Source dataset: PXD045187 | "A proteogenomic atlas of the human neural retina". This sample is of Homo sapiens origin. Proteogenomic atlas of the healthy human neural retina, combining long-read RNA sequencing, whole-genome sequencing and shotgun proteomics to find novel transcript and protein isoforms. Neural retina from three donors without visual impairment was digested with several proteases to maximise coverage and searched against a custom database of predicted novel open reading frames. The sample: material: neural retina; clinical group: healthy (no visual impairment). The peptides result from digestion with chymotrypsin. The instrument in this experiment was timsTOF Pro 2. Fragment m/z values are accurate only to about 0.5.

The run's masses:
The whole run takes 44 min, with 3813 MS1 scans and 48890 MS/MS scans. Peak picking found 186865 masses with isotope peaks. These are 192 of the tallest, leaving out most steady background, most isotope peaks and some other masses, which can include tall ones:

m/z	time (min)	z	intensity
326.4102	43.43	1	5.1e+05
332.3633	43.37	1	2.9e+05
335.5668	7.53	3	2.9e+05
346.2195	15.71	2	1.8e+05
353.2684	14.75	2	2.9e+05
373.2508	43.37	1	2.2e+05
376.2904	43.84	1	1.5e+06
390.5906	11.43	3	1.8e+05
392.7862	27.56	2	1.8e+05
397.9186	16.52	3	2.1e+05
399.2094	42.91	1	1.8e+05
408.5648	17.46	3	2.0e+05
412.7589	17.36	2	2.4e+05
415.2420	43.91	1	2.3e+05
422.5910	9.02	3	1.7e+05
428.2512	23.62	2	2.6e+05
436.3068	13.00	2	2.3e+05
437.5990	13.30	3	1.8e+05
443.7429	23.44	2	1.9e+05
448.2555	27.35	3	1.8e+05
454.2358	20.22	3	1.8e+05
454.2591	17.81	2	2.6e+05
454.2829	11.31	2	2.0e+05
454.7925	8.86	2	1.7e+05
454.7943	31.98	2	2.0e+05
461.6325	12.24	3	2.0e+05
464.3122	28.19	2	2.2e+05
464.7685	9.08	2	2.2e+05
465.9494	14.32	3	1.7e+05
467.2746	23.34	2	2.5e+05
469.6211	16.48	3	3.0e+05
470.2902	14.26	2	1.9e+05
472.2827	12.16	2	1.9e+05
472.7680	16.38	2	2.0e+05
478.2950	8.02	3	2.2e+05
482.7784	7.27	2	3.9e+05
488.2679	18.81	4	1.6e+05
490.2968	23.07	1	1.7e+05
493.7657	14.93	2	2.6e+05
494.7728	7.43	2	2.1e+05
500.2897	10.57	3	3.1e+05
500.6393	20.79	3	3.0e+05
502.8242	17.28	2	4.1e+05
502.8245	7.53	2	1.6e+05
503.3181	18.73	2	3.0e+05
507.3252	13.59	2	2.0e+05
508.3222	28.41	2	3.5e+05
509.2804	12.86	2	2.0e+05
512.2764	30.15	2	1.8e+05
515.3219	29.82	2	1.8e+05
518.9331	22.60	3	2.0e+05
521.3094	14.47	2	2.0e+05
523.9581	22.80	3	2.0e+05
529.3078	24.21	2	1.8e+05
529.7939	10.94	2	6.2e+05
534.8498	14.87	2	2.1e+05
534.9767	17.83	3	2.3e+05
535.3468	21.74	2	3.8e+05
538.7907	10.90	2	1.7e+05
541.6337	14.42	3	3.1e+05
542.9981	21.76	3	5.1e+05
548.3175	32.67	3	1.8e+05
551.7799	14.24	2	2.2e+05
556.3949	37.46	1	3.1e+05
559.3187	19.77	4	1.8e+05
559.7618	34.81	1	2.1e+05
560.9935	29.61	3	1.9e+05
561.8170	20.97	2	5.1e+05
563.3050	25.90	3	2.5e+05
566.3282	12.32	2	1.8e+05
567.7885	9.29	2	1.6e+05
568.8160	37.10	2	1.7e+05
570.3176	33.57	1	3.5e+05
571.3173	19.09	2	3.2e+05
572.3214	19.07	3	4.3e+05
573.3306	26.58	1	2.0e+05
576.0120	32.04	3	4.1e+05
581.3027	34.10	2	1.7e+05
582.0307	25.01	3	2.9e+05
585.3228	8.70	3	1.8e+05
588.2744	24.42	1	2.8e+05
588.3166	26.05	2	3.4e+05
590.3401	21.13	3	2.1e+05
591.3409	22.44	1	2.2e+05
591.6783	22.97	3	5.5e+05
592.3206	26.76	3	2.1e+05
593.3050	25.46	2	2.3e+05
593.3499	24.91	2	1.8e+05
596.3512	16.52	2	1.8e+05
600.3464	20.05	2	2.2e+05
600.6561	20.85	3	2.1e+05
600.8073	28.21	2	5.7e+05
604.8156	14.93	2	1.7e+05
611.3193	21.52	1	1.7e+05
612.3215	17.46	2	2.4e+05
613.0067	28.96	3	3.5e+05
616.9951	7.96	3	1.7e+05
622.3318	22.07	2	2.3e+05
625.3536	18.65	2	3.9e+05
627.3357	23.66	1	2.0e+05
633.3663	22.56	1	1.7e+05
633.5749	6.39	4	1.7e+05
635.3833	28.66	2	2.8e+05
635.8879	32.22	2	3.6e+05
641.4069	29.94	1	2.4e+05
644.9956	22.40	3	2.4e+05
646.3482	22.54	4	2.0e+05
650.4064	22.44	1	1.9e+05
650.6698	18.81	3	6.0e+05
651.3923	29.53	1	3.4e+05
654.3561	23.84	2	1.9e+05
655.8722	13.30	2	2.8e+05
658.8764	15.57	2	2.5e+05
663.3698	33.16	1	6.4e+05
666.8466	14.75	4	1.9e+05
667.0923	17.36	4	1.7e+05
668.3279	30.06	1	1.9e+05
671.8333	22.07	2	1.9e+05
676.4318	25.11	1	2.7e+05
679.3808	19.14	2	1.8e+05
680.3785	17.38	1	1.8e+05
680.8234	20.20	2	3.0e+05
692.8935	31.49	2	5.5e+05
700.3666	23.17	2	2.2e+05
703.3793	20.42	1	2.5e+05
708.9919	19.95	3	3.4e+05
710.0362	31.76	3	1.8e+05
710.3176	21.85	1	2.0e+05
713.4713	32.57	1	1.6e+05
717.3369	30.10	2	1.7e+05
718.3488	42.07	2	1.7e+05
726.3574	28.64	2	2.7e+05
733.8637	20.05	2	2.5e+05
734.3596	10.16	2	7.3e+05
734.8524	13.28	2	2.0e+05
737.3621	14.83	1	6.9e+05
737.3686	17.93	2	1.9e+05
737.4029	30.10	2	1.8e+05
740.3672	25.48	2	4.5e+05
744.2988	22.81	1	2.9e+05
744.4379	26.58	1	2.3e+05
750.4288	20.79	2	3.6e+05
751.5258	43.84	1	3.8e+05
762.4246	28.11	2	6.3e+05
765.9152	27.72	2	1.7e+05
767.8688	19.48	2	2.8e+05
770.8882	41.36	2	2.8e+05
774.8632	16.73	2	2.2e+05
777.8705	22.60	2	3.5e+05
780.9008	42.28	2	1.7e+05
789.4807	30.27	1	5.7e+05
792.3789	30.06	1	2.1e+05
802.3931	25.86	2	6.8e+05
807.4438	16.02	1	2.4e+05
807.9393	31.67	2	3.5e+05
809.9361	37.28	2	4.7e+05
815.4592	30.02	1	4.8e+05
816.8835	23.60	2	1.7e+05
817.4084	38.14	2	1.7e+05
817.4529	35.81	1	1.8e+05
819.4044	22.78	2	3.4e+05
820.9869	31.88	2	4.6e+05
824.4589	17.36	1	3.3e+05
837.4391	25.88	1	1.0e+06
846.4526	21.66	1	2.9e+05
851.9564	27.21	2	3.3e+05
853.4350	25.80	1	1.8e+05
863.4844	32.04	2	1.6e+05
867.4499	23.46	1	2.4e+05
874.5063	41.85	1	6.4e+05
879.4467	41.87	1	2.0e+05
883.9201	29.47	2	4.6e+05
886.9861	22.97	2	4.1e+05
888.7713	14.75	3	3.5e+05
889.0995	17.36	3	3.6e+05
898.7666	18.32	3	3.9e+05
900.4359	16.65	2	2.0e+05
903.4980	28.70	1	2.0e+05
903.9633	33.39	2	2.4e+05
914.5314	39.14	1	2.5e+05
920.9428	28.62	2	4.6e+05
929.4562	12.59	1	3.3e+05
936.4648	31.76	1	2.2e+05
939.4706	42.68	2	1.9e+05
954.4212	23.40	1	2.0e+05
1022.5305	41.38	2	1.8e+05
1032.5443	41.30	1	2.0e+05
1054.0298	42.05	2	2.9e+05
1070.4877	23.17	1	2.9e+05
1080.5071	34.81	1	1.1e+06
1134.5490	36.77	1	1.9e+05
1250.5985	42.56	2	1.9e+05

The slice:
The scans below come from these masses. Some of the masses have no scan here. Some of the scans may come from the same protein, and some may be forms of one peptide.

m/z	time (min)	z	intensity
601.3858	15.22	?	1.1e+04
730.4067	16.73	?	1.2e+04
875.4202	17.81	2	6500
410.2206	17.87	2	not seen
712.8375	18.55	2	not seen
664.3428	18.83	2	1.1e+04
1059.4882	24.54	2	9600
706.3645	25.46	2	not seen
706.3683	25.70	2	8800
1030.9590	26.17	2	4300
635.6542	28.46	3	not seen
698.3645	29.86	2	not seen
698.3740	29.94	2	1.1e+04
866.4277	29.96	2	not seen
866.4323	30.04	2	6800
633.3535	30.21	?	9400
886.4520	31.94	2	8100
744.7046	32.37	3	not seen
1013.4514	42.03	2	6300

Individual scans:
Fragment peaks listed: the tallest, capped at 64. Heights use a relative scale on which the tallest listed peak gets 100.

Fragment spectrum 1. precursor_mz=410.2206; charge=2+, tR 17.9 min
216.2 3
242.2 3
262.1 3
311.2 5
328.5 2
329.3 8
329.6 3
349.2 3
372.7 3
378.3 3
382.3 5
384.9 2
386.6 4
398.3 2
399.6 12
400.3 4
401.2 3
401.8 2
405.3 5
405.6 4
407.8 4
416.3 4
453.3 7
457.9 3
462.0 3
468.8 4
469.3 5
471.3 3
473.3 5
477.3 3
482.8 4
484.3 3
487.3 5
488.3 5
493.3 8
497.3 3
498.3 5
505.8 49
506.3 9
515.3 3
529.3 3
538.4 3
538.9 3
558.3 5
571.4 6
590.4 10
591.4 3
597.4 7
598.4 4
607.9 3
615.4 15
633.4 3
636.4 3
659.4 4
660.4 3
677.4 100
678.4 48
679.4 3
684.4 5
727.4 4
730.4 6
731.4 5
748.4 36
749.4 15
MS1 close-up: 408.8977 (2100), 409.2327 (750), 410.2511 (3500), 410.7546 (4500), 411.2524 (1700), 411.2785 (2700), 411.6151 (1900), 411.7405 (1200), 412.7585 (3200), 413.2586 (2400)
Top candidate: AASKISGW - confident, 99%
Peak assignments: 262.1 y2, 349.2 y3, 453.3 b5-H2O, 471.3 b5, 558.3 b6, 590.4 y5, 591.4 y5 isotope, 597.4 b7-H2O, 615.4 b7, 659.4 y6-H2O, 677.4 y6, 678.4 y6 isotope, 730.4 y7-H2O, 748.4 y7, 749.4 y7 isotope

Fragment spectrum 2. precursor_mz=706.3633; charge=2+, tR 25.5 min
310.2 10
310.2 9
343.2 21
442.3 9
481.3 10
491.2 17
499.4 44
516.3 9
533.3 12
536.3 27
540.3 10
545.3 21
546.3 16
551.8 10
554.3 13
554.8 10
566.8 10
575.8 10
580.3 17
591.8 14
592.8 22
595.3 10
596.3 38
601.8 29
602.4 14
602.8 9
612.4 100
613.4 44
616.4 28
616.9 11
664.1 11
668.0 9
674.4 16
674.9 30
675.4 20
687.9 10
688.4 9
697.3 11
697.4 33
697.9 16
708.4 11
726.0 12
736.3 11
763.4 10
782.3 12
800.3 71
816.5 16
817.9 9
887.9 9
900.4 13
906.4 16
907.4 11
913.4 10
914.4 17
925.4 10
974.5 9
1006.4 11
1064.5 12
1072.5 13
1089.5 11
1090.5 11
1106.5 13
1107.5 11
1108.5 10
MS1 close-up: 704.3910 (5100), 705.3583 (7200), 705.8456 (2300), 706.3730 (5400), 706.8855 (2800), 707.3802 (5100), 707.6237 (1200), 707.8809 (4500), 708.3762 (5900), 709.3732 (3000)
Top candidate: GLKSIIGM[+15.9949]GTGAGAY - confident, 99%
Peak assignments: 310.2 y3, 481.3 b5-H2O, 499.4 b5, 595.3 b6-NH3, 596.3 y7, 612.4 b6, 613.4 b6 isotope, 697.4 precursor-H2O++, 782.3 y9-H2O, 800.3 y9, 816.5 b8, 913.4 y10, 974.5 b10

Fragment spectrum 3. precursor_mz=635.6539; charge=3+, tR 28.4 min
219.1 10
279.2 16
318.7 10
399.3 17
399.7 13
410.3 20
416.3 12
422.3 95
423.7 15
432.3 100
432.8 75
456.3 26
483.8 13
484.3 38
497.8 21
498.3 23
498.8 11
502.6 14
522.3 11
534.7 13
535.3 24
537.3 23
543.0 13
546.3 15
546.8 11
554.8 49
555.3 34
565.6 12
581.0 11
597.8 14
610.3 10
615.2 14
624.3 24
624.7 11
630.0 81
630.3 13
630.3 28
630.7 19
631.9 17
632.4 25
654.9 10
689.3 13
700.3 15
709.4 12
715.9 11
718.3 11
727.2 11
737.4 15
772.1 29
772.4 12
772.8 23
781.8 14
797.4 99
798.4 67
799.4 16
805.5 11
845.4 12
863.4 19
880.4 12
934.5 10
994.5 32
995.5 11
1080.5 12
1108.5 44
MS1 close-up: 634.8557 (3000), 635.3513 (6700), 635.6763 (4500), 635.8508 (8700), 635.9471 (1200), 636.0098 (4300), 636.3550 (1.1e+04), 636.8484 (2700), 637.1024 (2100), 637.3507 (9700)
Top candidate: RQHIVNDMNPGNLHLF - confident, 99%
Peak assignments: 279.2 y2, 399.3 y7++ or y3-NH3, 416.3 y3, 422.3 b3, 432.3 b7++, 456.3 y8++, 497.8 b8++, 535.3 b4, 554.8 b9++, 630.0 precursor-H2O+++, 700.3 y6, 797.4 y7, 863.4 b7, 994.5 b8, 995.5 b8 isotope, 1108.5 b9

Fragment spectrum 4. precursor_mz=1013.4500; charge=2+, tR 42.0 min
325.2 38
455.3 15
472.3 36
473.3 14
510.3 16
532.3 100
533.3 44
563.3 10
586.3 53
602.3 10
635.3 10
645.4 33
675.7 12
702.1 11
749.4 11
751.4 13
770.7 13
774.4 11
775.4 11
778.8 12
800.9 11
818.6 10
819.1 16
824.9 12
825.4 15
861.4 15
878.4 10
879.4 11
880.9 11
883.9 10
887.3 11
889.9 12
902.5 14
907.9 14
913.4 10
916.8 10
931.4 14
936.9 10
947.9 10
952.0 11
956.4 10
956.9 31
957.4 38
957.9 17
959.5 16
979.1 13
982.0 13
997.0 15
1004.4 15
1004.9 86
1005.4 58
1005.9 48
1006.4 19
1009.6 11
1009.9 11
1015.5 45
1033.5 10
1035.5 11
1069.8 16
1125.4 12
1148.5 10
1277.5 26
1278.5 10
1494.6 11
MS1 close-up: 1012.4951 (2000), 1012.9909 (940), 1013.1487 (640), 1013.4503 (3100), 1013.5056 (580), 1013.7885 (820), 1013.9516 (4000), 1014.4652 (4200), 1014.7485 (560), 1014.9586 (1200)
Top candidate: NPLFNYEDMQEITQHF - confident, 99%
Peak assignments: 325.2 b3, 455.3 b4-NH3, 472.3 b4, 473.3 b4 isotope, 532.3 y4, 533.3 y4 isotope, 586.3 b5, 645.4 y5, 749.4 b6, 774.4 y6, 861.4 b7-NH3, 878.4 b7, 902.5 y7, 907.9 y14++, 956.4 y15++, 1004.9 precursor-H2O++, 1005.4 precursor-NH3++, 1033.5 y8, 1148.5 y9, 1277.5 y10, 1278.5 y10 isotope, 1494.6 b12

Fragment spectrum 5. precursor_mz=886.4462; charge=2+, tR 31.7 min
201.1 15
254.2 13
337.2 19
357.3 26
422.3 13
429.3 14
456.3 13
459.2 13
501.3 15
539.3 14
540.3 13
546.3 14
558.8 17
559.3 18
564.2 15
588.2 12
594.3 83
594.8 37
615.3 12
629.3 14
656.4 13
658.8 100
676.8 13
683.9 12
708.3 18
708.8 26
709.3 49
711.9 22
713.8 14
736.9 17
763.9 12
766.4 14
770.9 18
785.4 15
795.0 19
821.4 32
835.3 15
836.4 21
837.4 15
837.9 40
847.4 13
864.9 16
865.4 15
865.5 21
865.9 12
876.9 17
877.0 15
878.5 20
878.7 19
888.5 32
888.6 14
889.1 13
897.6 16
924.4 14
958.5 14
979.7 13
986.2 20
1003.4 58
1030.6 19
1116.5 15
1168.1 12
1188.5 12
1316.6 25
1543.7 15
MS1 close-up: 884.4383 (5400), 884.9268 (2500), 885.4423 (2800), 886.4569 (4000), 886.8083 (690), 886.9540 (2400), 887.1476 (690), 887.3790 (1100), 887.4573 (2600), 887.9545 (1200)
Top candidate: [+42.0106]-SREMQDVDLAEVKPL - confident, 99%
Peak assignments: 357.3 y3, 456.3 y4, 546.3 b4, 594.3 b10++, 656.4 y6 or b5-H2O, 658.8 b11++, 888.5 b7, 1003.4 b8, 1116.5 b9, 1316.6 b11, 1543.7 b13

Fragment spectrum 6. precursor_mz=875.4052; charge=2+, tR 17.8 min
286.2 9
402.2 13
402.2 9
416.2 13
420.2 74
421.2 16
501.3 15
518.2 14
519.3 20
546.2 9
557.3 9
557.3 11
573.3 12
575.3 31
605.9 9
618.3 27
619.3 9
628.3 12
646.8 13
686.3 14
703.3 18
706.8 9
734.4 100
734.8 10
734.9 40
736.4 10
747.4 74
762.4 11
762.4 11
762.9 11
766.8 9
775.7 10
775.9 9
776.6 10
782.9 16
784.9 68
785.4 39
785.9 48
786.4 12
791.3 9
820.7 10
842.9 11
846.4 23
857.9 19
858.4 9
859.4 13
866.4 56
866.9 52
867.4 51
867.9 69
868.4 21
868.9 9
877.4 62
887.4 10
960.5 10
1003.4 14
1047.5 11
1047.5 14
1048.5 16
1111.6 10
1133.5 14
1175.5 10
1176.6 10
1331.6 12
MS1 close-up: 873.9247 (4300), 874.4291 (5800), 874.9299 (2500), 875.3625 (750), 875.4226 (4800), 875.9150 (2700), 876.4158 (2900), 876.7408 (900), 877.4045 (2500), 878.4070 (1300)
Top candidate: GKEEMQSNVEVVHTY - confident, 99%
Peak assignments: 402.2 y3-H2O, 416.2 a4, 420.2 y3, 421.2 y3 isotope, 501.3 y4-H2O, 519.3 y4, 557.3 b5-H2O, 575.3 b5, 618.3 y5, 619.3 y5 isotope, 686.3 b6-NH3, 703.3 b6, 734.4 b13++, 747.4 y6, 762.4 a7, 782.9 y13++, 784.9 b14++, 846.4 y7, 866.4 precursor-H2O++, 887.4 b8-NH3, 960.5 y8, 1003.4 b9, 1047.5 y9, 1175.5 y10

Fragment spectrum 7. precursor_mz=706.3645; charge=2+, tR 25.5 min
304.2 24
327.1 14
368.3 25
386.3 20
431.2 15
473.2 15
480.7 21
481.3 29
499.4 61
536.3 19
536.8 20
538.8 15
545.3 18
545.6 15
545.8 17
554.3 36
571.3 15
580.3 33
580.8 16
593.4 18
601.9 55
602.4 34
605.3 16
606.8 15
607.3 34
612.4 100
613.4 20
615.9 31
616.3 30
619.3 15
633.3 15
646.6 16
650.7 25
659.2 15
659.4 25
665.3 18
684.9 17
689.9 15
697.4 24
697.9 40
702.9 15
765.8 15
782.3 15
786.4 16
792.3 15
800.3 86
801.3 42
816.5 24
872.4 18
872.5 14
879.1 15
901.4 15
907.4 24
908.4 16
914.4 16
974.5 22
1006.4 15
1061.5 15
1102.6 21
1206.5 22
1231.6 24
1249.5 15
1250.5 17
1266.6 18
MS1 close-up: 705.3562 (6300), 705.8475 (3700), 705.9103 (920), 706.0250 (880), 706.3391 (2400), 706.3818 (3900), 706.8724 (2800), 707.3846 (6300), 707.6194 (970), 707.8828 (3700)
Same precursor as scan 2 and at about the same time. Recurring here: scan 2's b5, b6, b8, b10 and y9.
Top candidate: GLKSIIGM[+15.9949]GTGAGAY - confident, 99%
Peak assignments: 368.3 b4-H2O, 386.3 b4, 481.3 b5-H2O, 499.4 b5, 580.3 b13++, 612.4 b6, 613.4 b6 isotope, 615.9 b14++, 697.4 precursor-H2O++, 782.3 y9-H2O, 800.3 y9, 801.3 y9 isotope, 816.5 b8, 974.5 b10, 1102.6 b12

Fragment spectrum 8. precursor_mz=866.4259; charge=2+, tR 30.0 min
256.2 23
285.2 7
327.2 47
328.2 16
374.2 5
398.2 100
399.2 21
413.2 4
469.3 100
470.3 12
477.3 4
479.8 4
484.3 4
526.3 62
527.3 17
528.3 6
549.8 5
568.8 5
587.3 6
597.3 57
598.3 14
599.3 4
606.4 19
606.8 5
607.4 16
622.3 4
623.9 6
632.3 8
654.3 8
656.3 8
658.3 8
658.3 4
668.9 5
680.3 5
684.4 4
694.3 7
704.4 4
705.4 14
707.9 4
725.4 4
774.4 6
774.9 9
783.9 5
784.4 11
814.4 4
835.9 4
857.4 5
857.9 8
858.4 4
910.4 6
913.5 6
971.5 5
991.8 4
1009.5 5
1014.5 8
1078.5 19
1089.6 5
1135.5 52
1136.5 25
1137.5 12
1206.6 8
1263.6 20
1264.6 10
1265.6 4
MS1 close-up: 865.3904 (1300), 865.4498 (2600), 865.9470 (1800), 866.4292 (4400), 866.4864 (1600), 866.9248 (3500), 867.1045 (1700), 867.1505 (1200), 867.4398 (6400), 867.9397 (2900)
Top candidate: [+42.0106]-AAAAAAGAGPEM[+15.9949]VRGQVF - confident, 99%
Peak assignments: 256.2 b3, 327.2 b4, 398.2 b5, 399.2 b5 isotope, 469.3 b6, 470.3 b6 isotope, 526.3 b7, 527.3 b7 isotope, 597.3 b8, 598.3 b8 isotope, 606.4 y5, 632.3 y12++, 654.3 b9, 705.4 y6, 774.4 y16++, 857.4 precursor-H2O++, 1009.5 b12-H2O, 1078.5 y9, 1135.5 y10, 1136.5 y10 isotope, 1206.6 y11, 1263.6 y12

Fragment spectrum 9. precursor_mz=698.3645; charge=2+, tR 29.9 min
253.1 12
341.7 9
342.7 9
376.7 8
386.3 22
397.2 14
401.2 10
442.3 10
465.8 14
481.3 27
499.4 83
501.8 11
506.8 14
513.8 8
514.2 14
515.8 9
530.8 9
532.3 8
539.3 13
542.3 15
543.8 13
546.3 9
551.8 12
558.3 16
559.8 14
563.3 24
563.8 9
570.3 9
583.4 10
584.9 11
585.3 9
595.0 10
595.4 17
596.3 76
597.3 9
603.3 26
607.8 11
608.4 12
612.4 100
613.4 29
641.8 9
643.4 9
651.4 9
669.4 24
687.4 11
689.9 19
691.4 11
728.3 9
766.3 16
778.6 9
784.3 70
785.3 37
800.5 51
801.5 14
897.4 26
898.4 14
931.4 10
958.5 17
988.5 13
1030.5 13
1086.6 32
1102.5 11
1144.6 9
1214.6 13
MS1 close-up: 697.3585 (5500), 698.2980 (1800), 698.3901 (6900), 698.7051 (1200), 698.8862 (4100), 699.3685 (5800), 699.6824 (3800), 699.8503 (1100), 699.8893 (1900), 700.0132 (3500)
Compared with scan 2, the neutral mass is about 16.00 Da lighter. Shared peaks include scan 2's b5, b6 and y7. Moved by the same mass: that scan's b8 to 800.5, b10 to 958.5, y9 to 784.3, y10 to 897.4.
Top candidate: GLKSIIGMGTGAGAY - confident, 99%
Peak assignments: 253.1 y2, 386.3 b4, 481.3 b5-H2O, 499.4 b5, 539.3 y6, 595.4 b6-NH3, 596.3 y7, 597.3 y7 isotope, 612.4 b6, 651.4 b7-H2O, 669.4 b7, 766.3 y9-H2O, 784.3 y9, 785.3 y9 isotope, 800.5 b8, 801.5 b8 isotope, 897.4 y10, 898.4 y10 isotope, 958.5 b10, 1086.6 b12, 1214.6 b14

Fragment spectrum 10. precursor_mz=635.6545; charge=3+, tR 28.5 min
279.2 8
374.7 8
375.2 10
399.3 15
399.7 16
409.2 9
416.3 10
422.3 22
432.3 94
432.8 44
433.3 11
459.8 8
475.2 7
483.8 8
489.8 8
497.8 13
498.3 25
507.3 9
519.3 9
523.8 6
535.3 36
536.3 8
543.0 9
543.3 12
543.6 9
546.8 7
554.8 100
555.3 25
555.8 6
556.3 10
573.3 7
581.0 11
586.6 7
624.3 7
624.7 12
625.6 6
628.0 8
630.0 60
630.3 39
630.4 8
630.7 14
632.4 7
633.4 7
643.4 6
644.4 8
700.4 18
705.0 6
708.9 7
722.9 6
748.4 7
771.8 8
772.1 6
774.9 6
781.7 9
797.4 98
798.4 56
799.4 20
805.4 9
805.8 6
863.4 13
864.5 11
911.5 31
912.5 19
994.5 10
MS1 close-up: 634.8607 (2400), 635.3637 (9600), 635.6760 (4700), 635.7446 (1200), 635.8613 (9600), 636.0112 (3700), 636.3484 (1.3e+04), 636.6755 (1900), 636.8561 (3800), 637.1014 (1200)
The same precursor as scan 3 and at about the same time. Recurring here: that scan's b7++, b8, b8++, b9++, y2, y3, y6 and y7.
Top candidate: RQHIVNDMNPGNLHLF - confident, 99%
Peak assignments: 279.2 y2, 374.7 b6++, 399.3 y7++ or y3-NH3, 416.3 y3, 422.3 b3, 432.3 b7++, 497.8 b8++, 507.3 a4, 535.3 b4, 536.3 b4 isotope, 543.3 b14+++, 554.8 b9++, 581.0 b15+++, 630.0 precursor-H2O+++, 643.4 y5, 700.4 y6, 748.4 b6, 797.4 y7, 798.4 y7 isotope, 863.4 b7, 911.5 y8, 912.5 y8 isotope, 994.5 b8

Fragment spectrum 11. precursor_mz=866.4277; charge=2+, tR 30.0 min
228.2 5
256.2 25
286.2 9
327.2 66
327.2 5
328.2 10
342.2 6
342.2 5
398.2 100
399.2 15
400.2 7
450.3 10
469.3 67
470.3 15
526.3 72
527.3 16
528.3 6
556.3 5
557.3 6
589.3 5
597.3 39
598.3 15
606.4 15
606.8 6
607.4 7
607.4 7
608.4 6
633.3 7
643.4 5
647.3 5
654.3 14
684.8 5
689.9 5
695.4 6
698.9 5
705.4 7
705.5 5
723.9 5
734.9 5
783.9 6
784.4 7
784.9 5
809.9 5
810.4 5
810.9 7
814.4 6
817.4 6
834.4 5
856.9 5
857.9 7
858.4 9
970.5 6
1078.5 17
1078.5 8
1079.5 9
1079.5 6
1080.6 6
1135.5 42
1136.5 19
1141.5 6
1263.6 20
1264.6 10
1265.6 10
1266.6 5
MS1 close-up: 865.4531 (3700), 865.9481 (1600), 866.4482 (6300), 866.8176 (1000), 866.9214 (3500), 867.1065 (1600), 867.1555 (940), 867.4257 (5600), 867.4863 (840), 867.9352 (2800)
Same precursor as scan 8 and at about the same time. Recurring here: scan 8's b7, b8, b9, y5, y6, y9, y10 and y12.
Top candidate: [+42.0106]-AAAAAAGAGPEM[+15.9949]VRGQVF - confident, 99%
Peak assignments: 228.2 a3, 256.2 b3, 327.2 b4, 398.2 b5, 399.2 b5 isotope, 450.3 y4, 469.3 b6, 470.3 b6 isotope, 526.3 b7, 527.3 b7 isotope, 589.3 y5-NH3, 597.3 b8, 598.3 b8 isotope, 606.4 y5, 654.3 b9, 705.4 y6, 809.9 y17++, 834.4 y7-H2O, 1078.5 y9, 1135.5 y10, 1136.5 y10 isotope, 1263.6 y12, 1265.6 b14-NH3, 1266.6 b14-NH3 isotope

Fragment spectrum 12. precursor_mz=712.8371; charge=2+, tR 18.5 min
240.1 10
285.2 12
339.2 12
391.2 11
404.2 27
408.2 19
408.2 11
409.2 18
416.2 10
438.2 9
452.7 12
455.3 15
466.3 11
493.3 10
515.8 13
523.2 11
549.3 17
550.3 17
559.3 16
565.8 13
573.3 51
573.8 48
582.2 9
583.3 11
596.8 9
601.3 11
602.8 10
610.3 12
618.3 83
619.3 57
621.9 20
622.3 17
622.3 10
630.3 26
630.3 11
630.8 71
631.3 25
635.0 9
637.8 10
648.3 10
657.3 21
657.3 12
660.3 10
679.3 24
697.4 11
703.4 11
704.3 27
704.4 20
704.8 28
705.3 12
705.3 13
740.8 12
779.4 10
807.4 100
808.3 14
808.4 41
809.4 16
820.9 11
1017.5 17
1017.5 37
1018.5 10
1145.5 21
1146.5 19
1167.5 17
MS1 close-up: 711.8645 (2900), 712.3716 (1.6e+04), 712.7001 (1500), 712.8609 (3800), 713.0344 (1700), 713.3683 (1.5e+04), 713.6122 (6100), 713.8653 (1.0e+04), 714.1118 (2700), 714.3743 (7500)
Top candidate: FHHQEQPLQNF - confident, 99%
Peak assignments: 285.2 b2, 391.2 y3-NH3, 404.2 b3-H2O, 408.2 y3, 550.3 b4, 573.3 b9++, 601.3 y5-NH3, 618.3 y5, 679.3 b5, 807.4 b6, 808.3 b6 isotope, 1017.5 b8, 1018.5 b8 isotope, 1145.5 b9, 1146.5 b9 isotope

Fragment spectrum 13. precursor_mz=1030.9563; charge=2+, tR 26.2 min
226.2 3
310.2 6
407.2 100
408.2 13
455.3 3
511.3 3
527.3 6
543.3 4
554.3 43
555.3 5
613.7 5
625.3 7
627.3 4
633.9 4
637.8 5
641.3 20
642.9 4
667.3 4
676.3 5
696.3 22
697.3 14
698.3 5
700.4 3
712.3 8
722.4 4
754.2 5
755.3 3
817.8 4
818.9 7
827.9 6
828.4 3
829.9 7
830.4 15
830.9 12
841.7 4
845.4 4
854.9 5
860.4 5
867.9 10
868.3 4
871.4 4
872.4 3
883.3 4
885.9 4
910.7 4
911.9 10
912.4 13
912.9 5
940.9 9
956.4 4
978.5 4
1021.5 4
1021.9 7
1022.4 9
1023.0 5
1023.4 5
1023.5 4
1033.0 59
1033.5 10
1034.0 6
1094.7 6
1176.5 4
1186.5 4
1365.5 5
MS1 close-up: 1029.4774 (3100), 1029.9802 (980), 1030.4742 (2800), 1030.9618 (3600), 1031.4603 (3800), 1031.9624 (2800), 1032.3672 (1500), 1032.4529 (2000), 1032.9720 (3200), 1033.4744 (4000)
Top candidate: AVCHVDAPGQQDGAASFPAGY - confident, 99%
Peak assignments: 310.2 y3, 407.2 y4, 408.2 y4 isotope, 554.3 y5, 555.3 y5 isotope, 625.3 b6, 641.3 y6, 696.3 b7, 712.3 y7, 867.9 b18-NH3++ or b18-H2O++, 912.4 b19++, 940.9 b20++, 978.5 b10, 1021.9 precursor-H2O++, 1365.5 y14

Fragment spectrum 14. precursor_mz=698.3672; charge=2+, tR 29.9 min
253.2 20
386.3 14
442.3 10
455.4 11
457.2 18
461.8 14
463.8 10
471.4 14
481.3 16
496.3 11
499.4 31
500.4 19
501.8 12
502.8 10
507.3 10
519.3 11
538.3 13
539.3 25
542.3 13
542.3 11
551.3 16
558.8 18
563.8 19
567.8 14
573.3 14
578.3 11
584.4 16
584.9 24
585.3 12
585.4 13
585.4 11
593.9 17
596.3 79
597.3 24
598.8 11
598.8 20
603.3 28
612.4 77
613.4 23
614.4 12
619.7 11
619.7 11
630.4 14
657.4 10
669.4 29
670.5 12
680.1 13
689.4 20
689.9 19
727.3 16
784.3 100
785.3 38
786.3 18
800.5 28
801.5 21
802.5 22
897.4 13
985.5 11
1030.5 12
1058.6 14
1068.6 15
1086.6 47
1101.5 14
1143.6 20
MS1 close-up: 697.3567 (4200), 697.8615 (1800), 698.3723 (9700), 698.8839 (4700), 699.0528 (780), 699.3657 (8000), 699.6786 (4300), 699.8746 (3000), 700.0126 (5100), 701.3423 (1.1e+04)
Same precursor as scan 9 and at about the same time. The peaks in common include scan 9's b7, b8, b12, y2, y6, y7, y9 and y10.
Top candidate: GLKSIIGMGTGAGAY - confident, 99%
Peak assignments: 253.2 y2, 386.3 b4, 471.4 a5, 481.3 b5-H2O, 499.4 b5, 539.3 y6, 578.3 y7-H2O, 584.4 a6, 596.3 y7, 597.3 y7 isotope, 612.4 b6, 613.4 b6 isotope, 669.4 b7, 670.5 b7 isotope, 689.4 precursor-H2O++, 727.3 y8, 784.3 y9, 785.3 y9 isotope, 800.5 b8, 897.4 y10, 1068.6 b12-H2O, 1086.6 b12, 1143.6 b13

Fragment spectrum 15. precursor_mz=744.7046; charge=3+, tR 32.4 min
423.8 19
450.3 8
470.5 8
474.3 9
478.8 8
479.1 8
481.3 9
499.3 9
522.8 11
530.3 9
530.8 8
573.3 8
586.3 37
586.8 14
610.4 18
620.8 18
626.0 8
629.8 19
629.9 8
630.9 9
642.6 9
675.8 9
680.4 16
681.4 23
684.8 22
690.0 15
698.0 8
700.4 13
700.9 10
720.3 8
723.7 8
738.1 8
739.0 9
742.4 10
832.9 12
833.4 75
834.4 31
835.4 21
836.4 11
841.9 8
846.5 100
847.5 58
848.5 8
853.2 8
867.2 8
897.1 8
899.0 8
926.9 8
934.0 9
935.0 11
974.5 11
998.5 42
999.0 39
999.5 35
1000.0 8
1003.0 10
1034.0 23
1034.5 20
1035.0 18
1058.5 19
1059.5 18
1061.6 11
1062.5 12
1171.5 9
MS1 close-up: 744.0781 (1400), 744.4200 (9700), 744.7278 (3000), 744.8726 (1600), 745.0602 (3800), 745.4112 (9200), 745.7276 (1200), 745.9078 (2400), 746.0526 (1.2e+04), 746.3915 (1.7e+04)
Top candidate: KMADC[+57.0215]GGLPQISQPAKLAEAF - confident, 99%
Peak assignments: 586.3 b11++, 629.8 b12++, 700.4 y13++, 720.3 b7, 739.0 precursor-H2O+++, 742.4 b14++, 833.4 b8, 834.4 b8 isotope, 841.9 b16++, 846.5 y8, 847.5 y8 isotope, 934.0 b18++, 974.5 y9, 998.5 b19++, 1034.0 b20++, 1058.5 b10, 1061.6 y10, 1171.5 b11

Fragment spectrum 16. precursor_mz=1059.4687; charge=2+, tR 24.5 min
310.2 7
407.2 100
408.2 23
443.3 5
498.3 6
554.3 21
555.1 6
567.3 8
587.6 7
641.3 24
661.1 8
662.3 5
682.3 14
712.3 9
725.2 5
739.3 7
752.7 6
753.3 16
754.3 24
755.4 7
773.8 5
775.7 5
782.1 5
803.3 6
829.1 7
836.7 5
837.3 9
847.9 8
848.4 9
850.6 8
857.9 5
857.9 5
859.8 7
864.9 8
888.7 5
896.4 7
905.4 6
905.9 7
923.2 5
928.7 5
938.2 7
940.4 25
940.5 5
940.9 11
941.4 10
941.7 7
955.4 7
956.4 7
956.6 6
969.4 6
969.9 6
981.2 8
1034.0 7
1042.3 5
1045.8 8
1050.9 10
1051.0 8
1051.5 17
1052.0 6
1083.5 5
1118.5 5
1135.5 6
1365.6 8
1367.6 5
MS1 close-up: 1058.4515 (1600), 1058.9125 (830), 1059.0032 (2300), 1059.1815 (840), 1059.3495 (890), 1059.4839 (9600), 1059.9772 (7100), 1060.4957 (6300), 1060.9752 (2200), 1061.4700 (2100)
Against scan 13, this peptide measures about 57.02 Da heavier. Recurring here: that scan's y3, y4, y5, y6, y7 and y14. Moved by the same mass: that scan's b6 to 682.3, b7 to 753.3.
Top candidate: AVC[+57.0215]HVDAPGQQDGAASFPAGY - confident, 99%
Peak assignments: 310.2 y3, 407.2 y4, 408.2 y4 isotope, 554.3 y5, 555.1 y5 isotope, 567.3 b5, 641.3 y6, 682.3 b6, 712.3 y7, 753.3 b7, 940.4 b19++, 955.4 y10, 1083.5 y11, 1135.5 a11, 1365.6 y14

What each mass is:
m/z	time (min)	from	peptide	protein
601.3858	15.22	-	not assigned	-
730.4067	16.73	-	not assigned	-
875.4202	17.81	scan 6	GKEEMQSNVEVVHTY	NDRG1
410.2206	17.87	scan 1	AASKISGW	NDRG1
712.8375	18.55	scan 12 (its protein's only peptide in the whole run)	FHHQEQPLQNF	CNPY4 (rests on one peptide)
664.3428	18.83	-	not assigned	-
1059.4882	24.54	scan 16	AVC[+57.0215]HVDAPGQQDGAASFPAGY	NDRG1
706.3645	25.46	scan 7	GLKSIIGM[+15.9949]GTGAGAY	NDRG1
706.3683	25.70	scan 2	GLKSIIGM[+15.9949]GTGAGAY	NDRG1
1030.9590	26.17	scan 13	AVCHVDAPGQQDGAASFPAGY	NDRG1
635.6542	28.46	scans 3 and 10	RQHIVNDMNPGNLHLF	NDRG1
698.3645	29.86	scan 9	GLKSIIGMGTGAGAY	NDRG1
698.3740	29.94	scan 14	GLKSIIGMGTGAGAY	NDRG1
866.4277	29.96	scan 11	[+42.0106]-AAAAAAGAGPEM[+15.9949]VRGQVF	MAPK1
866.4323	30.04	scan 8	[+42.0106]-AAAAAAGAGPEM[+15.9949]VRGQVF	MAPK1
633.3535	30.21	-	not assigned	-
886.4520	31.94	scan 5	[+42.0106]-SREMQDVDLAEVKPL	NDRG1
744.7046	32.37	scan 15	KMADC[+57.0215]GGLPQISQPAKLAEAF	NDRG1
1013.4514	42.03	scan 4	NPLFNYEDMQEITQHF	NDRG1

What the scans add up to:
- Scans 1, 2, 3, 4, 5, 6, 7, 9, 10, 13, 14, 15 and 16: 8 peptides of Protein NDRG1 (NDRG1, Q92597). These scans cover residues 2-16, 74-110, 130-144, 176-183, 197-227 and 285-305 of its 394 residues.